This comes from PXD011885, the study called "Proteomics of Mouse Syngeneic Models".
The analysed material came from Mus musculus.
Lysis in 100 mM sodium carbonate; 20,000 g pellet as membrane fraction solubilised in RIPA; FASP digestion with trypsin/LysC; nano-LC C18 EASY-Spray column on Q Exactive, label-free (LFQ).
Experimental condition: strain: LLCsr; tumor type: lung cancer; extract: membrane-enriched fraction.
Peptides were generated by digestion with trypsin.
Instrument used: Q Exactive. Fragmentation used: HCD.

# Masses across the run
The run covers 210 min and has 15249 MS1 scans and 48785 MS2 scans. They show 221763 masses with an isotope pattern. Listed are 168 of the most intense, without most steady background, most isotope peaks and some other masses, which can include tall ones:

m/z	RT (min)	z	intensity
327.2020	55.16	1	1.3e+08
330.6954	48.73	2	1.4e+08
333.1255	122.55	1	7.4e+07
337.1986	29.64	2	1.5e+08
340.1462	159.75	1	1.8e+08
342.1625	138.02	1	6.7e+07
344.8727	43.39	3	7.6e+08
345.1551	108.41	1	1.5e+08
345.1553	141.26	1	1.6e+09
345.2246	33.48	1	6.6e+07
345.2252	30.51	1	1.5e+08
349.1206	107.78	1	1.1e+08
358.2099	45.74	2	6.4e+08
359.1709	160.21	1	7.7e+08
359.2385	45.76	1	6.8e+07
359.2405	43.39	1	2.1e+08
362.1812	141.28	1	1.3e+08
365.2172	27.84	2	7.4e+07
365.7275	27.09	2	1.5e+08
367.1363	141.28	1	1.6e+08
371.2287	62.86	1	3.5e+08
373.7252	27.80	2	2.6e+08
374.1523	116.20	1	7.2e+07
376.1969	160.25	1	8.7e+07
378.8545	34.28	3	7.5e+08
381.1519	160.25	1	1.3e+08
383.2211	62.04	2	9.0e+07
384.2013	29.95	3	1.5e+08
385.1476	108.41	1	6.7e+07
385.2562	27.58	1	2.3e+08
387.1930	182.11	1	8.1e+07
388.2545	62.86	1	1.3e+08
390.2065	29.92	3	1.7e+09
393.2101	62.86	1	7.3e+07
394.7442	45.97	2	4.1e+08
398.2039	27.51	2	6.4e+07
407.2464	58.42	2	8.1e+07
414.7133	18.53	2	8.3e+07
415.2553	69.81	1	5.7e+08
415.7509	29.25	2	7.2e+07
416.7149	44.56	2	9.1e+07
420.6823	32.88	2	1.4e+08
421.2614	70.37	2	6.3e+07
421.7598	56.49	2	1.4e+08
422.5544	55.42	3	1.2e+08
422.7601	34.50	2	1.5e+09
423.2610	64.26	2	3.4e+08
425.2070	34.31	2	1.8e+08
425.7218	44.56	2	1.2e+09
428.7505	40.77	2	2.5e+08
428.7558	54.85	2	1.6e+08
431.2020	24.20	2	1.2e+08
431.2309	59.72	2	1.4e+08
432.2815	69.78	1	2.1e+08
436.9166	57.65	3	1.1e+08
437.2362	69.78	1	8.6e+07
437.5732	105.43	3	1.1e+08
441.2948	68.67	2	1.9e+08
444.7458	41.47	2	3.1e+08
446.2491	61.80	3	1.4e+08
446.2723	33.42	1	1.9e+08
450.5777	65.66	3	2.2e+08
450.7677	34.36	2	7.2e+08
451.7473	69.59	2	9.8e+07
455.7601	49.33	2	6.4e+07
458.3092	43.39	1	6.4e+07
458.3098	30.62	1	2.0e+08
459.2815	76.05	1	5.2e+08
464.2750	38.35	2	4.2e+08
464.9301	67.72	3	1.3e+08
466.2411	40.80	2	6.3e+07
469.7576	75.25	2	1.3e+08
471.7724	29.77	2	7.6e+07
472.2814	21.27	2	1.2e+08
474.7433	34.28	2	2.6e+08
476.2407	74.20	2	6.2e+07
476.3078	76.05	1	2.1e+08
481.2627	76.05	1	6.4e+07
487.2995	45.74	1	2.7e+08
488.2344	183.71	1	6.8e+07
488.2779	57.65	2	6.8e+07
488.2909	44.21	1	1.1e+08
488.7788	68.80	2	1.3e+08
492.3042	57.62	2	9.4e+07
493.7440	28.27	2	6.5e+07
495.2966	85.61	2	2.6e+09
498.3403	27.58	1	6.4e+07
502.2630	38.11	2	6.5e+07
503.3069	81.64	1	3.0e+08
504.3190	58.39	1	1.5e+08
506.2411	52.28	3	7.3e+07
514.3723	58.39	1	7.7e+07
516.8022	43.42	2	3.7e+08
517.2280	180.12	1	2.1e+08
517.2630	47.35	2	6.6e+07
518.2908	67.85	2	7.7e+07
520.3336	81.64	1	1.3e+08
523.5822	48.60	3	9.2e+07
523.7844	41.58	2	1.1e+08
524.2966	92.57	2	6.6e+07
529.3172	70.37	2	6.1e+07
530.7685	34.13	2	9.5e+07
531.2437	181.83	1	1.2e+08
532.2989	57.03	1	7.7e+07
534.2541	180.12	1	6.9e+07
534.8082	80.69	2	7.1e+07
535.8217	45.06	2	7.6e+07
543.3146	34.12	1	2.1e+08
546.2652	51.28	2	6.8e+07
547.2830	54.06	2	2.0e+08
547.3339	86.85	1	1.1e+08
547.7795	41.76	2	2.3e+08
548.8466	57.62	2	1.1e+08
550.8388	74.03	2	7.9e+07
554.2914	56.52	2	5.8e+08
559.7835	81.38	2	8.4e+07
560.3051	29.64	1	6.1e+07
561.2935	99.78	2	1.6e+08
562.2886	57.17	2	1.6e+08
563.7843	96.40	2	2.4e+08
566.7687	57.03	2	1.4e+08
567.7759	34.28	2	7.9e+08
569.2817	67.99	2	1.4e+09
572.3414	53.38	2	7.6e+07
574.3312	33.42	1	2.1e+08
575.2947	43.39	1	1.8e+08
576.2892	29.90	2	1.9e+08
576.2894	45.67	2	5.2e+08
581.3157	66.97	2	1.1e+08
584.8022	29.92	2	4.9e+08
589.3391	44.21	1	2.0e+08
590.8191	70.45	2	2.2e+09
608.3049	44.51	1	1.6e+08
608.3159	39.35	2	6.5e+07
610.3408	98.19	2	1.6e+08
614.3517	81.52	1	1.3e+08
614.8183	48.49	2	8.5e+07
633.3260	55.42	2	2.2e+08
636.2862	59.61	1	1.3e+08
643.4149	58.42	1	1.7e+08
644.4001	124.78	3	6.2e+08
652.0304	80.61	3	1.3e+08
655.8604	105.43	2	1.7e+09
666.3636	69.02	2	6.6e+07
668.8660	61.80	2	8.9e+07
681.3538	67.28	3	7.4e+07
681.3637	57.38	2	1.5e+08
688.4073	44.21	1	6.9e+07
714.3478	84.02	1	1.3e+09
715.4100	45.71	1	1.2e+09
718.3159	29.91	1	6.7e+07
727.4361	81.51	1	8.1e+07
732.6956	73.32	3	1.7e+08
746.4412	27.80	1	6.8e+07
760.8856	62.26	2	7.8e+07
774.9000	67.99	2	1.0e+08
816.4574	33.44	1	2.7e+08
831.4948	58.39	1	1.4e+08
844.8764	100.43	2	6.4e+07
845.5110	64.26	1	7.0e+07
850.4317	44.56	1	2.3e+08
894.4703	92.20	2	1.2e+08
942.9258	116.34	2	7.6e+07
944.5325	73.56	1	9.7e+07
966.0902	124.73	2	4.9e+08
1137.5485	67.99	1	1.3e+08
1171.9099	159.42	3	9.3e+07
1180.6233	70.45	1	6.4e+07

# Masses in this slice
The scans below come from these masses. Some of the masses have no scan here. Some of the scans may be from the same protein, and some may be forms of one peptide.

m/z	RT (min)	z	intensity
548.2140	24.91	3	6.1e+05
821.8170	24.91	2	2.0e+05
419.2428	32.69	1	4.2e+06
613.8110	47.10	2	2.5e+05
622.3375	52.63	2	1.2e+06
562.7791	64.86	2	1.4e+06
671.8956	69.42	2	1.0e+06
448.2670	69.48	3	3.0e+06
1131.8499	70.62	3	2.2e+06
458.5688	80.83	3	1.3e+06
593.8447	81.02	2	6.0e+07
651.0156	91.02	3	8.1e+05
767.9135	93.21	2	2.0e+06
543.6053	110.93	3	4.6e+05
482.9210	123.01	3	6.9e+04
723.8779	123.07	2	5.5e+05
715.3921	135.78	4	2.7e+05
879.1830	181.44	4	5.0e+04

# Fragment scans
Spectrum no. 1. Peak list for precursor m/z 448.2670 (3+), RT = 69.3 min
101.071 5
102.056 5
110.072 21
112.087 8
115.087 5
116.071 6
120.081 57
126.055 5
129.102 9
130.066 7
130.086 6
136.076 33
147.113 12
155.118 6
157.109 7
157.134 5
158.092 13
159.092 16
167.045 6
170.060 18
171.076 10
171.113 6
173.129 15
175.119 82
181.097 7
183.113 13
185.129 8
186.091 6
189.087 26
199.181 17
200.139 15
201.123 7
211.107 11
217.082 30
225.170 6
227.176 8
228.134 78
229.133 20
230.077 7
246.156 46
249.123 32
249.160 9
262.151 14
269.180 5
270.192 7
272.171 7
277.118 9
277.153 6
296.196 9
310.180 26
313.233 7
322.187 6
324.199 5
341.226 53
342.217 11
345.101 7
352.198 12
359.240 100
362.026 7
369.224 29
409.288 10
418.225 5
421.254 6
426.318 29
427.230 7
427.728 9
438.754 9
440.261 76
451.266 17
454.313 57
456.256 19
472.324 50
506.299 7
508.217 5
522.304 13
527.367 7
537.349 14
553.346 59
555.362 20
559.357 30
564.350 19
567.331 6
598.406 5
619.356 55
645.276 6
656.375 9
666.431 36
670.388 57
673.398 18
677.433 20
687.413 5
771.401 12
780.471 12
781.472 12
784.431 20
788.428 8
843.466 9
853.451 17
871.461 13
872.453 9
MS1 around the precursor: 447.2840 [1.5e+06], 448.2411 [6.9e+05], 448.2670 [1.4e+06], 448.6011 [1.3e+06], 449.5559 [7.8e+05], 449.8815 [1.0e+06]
Marked peaks: 112.087: immonium R-NH3, 157.109: y1-H2O, 158.092: y1-NH3, 175.119: y1, 246.156: y2, 269.180: b5-H2O²⁺, 270.192: b2, 313.233: a3, 324.199: b3-NH3, 341.226: b3, 342.217: y3-NH3, 359.240: y3, 426.318: a4, 427.230: b8-H2O²⁺, 454.313: b4, 472.324: y4, 527.367: a5, 537.349: b5-H2O, 555.362: b5, 559.357: y5, 656.375: y6-NH3, 670.388: b6, 673.398: y6, 771.401: y7-NH3, 784.431: b7, 788.428: y7, 843.466: a8, 853.451: b8-H2O, 871.461: b8, 872.453: y8-NH3
Possible identities: {"RIALTDNSLIAR": 0.99}
Source protein: Large ribosomal subunit protein uL30 (Rpl7, P14148)

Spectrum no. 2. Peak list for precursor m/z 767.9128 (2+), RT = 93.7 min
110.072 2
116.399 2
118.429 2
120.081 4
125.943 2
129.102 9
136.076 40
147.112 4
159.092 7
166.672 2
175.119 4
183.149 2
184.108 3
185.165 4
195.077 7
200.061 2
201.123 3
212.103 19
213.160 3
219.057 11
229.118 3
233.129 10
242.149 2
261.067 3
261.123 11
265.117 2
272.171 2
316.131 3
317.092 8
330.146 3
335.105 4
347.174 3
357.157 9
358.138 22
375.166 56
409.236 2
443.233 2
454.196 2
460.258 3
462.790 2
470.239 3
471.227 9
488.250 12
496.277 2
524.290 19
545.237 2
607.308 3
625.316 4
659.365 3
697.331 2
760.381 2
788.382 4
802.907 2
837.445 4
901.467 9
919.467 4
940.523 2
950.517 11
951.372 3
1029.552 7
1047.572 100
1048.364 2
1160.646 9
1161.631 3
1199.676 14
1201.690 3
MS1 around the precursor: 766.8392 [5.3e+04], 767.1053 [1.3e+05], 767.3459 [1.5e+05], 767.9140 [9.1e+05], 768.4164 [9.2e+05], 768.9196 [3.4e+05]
Marked peaks: 136.076: immonium Y, 175.119: y1, 184.108: internal PN-CO, 212.103: internal PN, 233.129: a2, 242.149: internal QI, 261.123: b2, 347.174: a3, 357.157: b3-H2O, 358.138: b3-NH3, 375.166: b3, 460.258: a4, 470.239: b4-H2O, 471.227: b4-NH3, 488.250: b4, 524.290: y8²⁺, 1029.552: y8-H2O, 1047.572: y8, 1160.646: y9
Possible identities: {"YPNLTNKKC(+57.02)QIR": 0.90}
Source protein: Uncharacterized protein (4921508M14Rik, Q9D5X6)

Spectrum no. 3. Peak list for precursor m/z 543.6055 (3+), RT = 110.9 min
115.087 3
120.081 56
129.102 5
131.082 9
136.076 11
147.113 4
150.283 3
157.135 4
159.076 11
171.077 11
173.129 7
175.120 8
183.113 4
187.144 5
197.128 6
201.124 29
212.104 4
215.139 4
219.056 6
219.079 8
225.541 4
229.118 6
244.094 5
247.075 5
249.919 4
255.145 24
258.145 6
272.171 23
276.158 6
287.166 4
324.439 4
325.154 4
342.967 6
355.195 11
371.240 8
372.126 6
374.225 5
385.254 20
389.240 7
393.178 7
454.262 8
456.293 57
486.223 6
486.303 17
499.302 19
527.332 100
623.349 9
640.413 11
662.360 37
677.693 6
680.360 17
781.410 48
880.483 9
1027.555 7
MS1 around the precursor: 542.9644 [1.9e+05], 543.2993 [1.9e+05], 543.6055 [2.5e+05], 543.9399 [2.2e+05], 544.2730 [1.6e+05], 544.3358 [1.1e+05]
Marked peaks: 175.120: y1, 201.124: a2, 229.118: b2, 244.094: internal AGD, 255.145: y2-NH3, 272.171: y2, 385.254: y3, 456.293: y4, 486.223: b4, 527.332: y5, 640.413: y6
Possible identities: {"DLQEMAGDEIAALPR": 0.99}
Source protein: Small ribosomal subunit protein uS14m (Mrps14, Q9CR88)

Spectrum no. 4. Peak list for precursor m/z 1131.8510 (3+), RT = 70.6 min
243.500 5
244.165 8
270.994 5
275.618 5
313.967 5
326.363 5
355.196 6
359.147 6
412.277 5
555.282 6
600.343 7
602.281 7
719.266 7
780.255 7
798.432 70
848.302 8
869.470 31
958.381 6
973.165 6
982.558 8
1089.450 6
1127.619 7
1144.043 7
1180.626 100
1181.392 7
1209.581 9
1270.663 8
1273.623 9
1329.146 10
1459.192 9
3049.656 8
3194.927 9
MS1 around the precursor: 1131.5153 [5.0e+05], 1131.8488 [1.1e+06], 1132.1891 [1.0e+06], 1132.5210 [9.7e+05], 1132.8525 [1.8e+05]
Marked peaks: 244.165: y2, 355.196: y3-H2O, 719.266: b6, 798.432: y7, 848.302: b7, 869.470: y8, 982.558: y9, 1089.450: b9, 1144.043: y22-NH3²⁺, 1270.663: y13
Possible identities: {"SEMENQEQIEESKEQESSSGGSLAPTVQEPK via the M+1 peak": 0.60, "SEMENQEQIEESKEQ(+0.98)ESSSGGSLAPTVQEPK": 0.25}
Either deamidation, or the instrument picked a heavier isotope.
Source protein: Protein disulfide-isomerase TMX3 (Tmx3, Q8BXZ1)

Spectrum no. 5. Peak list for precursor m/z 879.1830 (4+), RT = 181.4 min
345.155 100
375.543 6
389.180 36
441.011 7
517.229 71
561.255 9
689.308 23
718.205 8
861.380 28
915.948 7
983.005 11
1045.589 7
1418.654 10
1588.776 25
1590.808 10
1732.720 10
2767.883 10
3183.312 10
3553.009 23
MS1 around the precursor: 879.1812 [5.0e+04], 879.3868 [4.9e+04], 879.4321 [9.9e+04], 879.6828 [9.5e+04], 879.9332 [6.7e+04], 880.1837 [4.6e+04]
Marked peaks: nothing assigned
Possible identities: unassigned

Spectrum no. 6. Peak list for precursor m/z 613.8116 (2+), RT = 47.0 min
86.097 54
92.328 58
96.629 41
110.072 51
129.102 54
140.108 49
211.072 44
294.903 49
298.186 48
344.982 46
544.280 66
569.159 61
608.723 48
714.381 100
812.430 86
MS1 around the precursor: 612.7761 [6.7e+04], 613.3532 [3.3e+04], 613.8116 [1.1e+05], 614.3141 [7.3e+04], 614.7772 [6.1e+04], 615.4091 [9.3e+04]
Marked peaks: 86.097: immonium L/I, 544.280: y6, 714.381: y8
Possible identities: {"SPEQAGLPGAGSR": 0.60}
Source protein: N-acetylglucosaminyl-phosphatidylinositol de-N-acetylase (Pigl, Q5SX19), if the peptide is right

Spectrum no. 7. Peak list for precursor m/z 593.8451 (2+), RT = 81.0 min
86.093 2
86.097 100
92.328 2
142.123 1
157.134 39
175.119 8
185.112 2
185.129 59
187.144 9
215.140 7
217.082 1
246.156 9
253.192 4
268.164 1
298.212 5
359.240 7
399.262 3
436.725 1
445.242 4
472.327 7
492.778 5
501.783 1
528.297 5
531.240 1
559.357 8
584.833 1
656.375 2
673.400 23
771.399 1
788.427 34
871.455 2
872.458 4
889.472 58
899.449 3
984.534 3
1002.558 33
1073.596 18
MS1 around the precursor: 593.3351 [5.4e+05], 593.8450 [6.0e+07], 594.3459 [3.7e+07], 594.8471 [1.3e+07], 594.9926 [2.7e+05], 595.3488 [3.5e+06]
Compared with scan 1, this peptide measures about 156.10 Da lighter. Recurring here: scan 1's y1, y2, y3, y4, y5, y6 and y7. Shifted by that mass: scan 1's b3 to 185.129 (b2 here), b4 to 298.212 (b3 here), b5 to 399.262 (b4 here).
Marked peaks: 86.097: immonium L/I, 157.134: a2, 175.119: y1, 185.129: b2, 187.144: internal LT-CO, 215.140: internal LT, 217.082: internal TD, 246.156: y2, 298.212: b3, 359.240: y3, 399.262: b4, 436.725: y8-NH3²⁺, 445.242: y8²⁺, 472.327: y4, 492.778: y9-H2O²⁺, 501.783: y9²⁺, 528.297: y10-H2O²⁺, 559.357: y5, 584.833: precursor-H2O²⁺, 656.375: y6-NH3, 673.400: y6, 771.399: y7-NH3, 788.427: y7, 889.472: y8, 1002.558: y9, 1073.596: y10
Possible identities: {"IALTDNSLIAR": 0.99}
Source protein: Large ribosomal subunit protein uL30 (Rpl7, P14148)

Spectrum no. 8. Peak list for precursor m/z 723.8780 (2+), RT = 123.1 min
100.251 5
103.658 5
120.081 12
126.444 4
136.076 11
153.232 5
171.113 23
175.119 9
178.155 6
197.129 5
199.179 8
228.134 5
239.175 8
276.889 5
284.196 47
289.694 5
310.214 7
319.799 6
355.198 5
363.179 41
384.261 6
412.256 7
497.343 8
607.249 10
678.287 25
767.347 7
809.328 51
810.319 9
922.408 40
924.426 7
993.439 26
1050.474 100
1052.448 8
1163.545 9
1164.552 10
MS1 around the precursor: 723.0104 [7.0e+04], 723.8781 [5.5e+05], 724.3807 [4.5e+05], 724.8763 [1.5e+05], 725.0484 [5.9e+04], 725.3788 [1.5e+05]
Marked peaks: 171.113: b2, 175.119: y1, 284.196: b3, 363.179: y3, 607.249: y5, 678.287: y6, 809.328: y7, 922.408: y8, 993.439: y9, 1050.474: y10, 1163.545: y11, 1164.552: y11+i
Possible identities: {"LGLLGALMAEDGMR": 0.99}
Source protein: Sentrin-specific protease 3 (Senp3, Q9EP97)

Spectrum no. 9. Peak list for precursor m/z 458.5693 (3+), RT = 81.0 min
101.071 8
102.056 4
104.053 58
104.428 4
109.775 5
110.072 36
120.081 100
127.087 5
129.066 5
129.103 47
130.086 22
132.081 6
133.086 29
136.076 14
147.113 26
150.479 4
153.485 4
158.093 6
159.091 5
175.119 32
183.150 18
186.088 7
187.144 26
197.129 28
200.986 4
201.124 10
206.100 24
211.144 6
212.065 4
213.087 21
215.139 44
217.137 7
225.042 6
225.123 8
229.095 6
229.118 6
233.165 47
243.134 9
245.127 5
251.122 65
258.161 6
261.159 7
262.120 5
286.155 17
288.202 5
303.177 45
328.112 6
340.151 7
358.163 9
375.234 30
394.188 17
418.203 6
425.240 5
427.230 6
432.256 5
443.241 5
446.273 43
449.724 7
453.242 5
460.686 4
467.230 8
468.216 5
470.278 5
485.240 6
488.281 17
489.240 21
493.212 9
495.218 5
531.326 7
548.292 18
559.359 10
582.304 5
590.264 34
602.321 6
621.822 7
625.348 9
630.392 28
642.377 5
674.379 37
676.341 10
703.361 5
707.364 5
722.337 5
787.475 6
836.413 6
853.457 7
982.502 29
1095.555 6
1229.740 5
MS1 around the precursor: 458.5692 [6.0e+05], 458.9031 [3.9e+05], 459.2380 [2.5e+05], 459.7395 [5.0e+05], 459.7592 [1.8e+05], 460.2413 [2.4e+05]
Marked peaks: 102.056: immonium E, 104.053: immonium M, 110.072: immonium H, 120.081: immonium F, 129.103: y1-H2O, 130.086: y1-NH3, 147.113: y1, 251.122: a2, 261.159: y2, 340.151: internal IED-H2O, 358.163: internal IED, 427.230: y7²⁺, 488.281: y4, 495.218: internal EDLH, 548.292: y9²⁺, 621.822: y10²⁺, 625.348: y5, 836.413: y7-NH3, 853.457: y7, 982.502: y8
Possible identities: {"MFIEDLHNLNK": 0.99}
Source protein: Large ribosomal subunit protein mL51 (Mrpl51, Q9CPY1)

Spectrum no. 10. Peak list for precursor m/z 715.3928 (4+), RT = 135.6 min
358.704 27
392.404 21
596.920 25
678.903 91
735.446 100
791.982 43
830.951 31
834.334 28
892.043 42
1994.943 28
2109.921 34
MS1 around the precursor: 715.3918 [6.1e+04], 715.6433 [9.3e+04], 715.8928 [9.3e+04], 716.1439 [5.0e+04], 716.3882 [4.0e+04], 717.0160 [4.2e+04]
Marked peaks: 678.903: y12²⁺, 735.446: y13²⁺, 791.982: y14²⁺, 834.334: b7, 892.043: y16²⁺
Possible identities: {"QTC(+57.02)DLDTLESLLLTAADRPKPLLFK": 0.60}
Source protein: UDP-glucose:glycoprotein glucosyltransferase 1 (Uggt1, Q6P5E4), if the peptide is right

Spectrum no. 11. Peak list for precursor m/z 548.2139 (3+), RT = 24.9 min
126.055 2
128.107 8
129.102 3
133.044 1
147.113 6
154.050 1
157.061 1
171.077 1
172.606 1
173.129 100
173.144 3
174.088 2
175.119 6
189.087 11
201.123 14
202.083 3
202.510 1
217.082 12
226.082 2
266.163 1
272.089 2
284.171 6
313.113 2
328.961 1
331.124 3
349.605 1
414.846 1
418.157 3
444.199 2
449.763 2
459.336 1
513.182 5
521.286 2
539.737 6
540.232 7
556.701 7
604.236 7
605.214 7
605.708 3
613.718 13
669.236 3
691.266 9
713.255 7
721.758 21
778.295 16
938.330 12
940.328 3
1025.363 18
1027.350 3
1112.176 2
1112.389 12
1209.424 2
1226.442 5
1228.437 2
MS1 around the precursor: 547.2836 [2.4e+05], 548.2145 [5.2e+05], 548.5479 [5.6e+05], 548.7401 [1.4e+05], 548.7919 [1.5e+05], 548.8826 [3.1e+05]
Marked peaks: 129.102: y1-H2O, 133.044: immonium C(cam), 147.113: y1, 173.129: a2, 174.088: internal NS-CO, 189.087: internal SE-CO, 201.123: b2, 202.083: internal NS, 217.082: internal SE, 266.163: y2-H2O, 284.171: y2, 313.113: internal SEN-H2O, 331.124: internal SEN, 418.157: internal SENS, 444.199: y3, 513.182: y8²⁺, 556.701: y9²⁺, 604.236: y4, 605.214: y10-NH3²⁺, 613.718: y10²⁺, 669.236: y11-H2O²⁺, 691.266: y5, 713.255: y12-NH3²⁺, 721.758: y12²⁺, 778.295: y6, 938.330: y7, 1025.363: y8, 1112.389: y9, 1209.424: y10-NH3, 1226.442: y10
Possible identities: {"SISENSSC(+57.02)SSC(+57.02)C(+57.02)HK": 0.99}
Source protein: Proline-rich protein 11 (Prr11, Q8BHE0)

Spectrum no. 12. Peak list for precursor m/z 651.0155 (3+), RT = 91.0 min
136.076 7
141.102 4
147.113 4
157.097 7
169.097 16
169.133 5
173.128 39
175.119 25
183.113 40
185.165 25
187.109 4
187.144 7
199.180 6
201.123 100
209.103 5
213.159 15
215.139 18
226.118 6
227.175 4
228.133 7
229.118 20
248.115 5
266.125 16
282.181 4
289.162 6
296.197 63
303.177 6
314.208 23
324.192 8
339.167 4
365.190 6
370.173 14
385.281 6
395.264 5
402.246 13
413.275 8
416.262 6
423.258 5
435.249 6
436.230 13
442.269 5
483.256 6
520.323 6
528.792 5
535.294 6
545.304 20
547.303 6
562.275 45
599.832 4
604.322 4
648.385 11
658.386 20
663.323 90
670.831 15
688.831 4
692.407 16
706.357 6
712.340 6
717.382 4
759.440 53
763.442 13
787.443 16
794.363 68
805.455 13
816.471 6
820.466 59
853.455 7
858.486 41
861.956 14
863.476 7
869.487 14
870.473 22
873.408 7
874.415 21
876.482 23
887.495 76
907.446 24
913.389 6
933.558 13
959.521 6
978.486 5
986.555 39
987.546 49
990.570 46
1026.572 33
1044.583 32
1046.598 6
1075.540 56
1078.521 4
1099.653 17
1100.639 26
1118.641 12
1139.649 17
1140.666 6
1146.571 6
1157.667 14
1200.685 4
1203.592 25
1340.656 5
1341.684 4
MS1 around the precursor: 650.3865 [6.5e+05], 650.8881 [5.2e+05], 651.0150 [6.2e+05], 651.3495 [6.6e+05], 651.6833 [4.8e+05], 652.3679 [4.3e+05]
Marked peaks: 141.102: internal AP-CO, 169.097: internal AP, 175.119: y1, 185.165: internal VL-CO, 201.123: a2, 209.103: internal AH, 213.159: internal VL, 226.118: internal GAP, 228.133: internal IN, 229.118: b2, 266.125: internal AHG, 282.181: internal PAL, 289.162: y2, 314.208: a3, 324.192: b3-H2O, 365.190: internal VAHG, 402.246: y3, 423.258: b4-H2O, 562.275: y4, 663.323: y5, 670.831: y12²⁺, 787.443: b8-H2O, 794.363: y6, 805.455: b8, 858.486: b9-H2O, 861.956: y16²⁺, 907.446: y7, 978.486: y8, 1026.572: b11-H2O, 1044.583: b11, 1075.540: y9, 1139.649: b12-H2O, 1146.571: y10, 1157.667: b12, 1203.592: y11, 1340.656: y12
Possible identities: {"EVLVVAHGAPALMTC(+57.02)INR": 0.99}
Source protein: Matrix remodeling-associated protein 8 (Mxra8, Q9DBV4)

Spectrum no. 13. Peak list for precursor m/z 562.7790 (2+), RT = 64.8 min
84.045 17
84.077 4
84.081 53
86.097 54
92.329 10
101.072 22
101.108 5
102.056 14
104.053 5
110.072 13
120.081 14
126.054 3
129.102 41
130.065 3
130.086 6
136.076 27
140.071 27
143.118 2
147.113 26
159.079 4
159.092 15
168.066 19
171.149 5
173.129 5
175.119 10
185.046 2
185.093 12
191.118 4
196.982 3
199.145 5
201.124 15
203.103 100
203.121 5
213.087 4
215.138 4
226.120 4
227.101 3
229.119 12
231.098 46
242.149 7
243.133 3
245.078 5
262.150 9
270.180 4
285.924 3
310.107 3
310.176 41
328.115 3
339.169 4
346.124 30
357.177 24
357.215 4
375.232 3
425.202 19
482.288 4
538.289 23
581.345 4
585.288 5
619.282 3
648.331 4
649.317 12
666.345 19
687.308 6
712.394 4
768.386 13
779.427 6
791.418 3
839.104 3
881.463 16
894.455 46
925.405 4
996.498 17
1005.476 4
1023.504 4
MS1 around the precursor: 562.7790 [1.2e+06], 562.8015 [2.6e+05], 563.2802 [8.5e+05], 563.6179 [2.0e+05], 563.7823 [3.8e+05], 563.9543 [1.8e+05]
Marked peaks: 84.045: immonium E-H2O, 84.081: immonium K-NH3, 86.097: immonium L/I, 101.072: immonium Q, 101.108: immonium K, 102.056: immonium E, 129.102: y1-H2O, 130.086: y1-NH3, 136.076: immonium Y, 147.113: y1, 201.124: internal DI-CO, 203.103: a2, 213.087: b2-H2O, 229.119: internal DI, 231.098: b2, 242.149: internal IQ, 245.078: internal ED, 310.176: y2, 328.115: b3-H2O, 346.124: b3, 357.177: internal DIQ, 425.202: y3, 538.289: y4, 648.331: y5-H2O, 649.317: y5-NH3, 666.345: y5, 779.427: y6, 894.455: y7, 1023.504: y8
Possible identities: {"TEDIQLDYK": 0.99}
Source protein: Matrix remodeling-associated protein 8 (Mxra8, Q9DBV4)
Another precursor seems to contribute: KDLTEYLSR, 2+, precursor 562.80. Ions: 175.119: y1, 262.150: y2, 357.215: b3, 375.232: y3, 768.386: y6, 996.498: y8

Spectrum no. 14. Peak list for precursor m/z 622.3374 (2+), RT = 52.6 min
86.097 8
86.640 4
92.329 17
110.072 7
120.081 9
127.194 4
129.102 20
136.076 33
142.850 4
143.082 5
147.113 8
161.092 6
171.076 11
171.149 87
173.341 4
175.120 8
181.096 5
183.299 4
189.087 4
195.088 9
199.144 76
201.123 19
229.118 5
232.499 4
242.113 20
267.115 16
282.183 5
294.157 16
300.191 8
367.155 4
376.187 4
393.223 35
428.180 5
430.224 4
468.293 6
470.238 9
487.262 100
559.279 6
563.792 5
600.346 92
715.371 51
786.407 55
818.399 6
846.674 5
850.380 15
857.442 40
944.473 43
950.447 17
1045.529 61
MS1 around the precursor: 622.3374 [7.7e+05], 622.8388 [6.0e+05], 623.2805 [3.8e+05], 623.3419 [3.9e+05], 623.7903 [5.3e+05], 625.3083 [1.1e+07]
Marked peaks: 86.097: immonium L/I, 143.082: internal AA, 161.092: internal TS-CO, 171.076: internal TS-H2O, 171.149: a2, 175.120: y1, 189.087: internal TS, 199.144: b2, 201.123: internal VT, 229.118: internal DI, 282.183: b3-H2O, 300.191: b3, 470.238: y4-NH3, 487.262: y4, 563.792: y11-H2O²⁺, 600.346: y5, 715.371: y6, 786.407: y7, 857.442: y8, 944.473: y9, 1045.529: y10
Possible identities: {"VVTSAADIPQSR": 0.99}
Source protein: Proline-rich protein 11 (Prr11, Q8BHE0)

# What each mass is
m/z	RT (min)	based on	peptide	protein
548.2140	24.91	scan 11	SISENSSC(+57.02)SSC(+57.02)C(+57.02)HK	Prr11
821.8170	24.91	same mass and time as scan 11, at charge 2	SISENSSC(+57.02)SSC(+57.02)C(+57.02)HK	Prr11
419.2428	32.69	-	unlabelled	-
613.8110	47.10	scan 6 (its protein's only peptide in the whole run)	SPEQAGLPGAGSR (uncertain)	Pigl, if the peptide is right (rests on one peptide)
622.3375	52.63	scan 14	VVTSAADIPQSR	Prr11
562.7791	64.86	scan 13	TEDIQLDYK	Mxra8
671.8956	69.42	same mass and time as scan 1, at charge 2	RIALTDNSLIAR	Rpl7
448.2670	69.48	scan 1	RIALTDNSLIAR	Rpl7
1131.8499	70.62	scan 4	SEMENQEQIEESKEQESSSGGSLAPTVQEPK via the M+1 peak (uncertain)	Tmx3
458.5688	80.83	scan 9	MFIEDLHNLNK	Mrpl51
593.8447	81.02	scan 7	IALTDNSLIAR	Rpl7
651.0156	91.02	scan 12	EVLVVAHGAPALMTC(+57.02)INR	Mxra8
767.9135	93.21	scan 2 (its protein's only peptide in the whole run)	YPNLTNKKC(+57.02)QIR	Uncharacterized protein (Q9D5X6) (rests on one peptide)
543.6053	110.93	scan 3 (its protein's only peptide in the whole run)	DLQEMAGDEIAALPR	Mrps14 (rests on one peptide)
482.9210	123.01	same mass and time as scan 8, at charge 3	LGLLGALMAEDGMR	Senp3
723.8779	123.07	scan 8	LGLLGALMAEDGMR	Senp3
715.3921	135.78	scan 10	QTC(+57.02)DLDTLESLLLTAADRPKPLLFK (uncertain)	Uggt1, if the peptide is right
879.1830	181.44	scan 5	unlabelled	-

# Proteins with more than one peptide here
- Scans 1 and 7: 2 peptides of Large ribosomal subunit protein uL30 (Rpl7, P14148). These scans cover residues 188-199 of its 270 residues.
- Scans 11 and 14: 2 peptides of Proline-rich protein 11 (Prr11, Q8BHE0). These scans cover residues 44-55 and 135-148 of its 368 residues.
- Scans 12 and 13: 2 peptides of Matrix remodeling-associated protein 8 (Mxra8, Q9DBV4). These scans cover residues 171-188 and 402-410 of its 442 residues.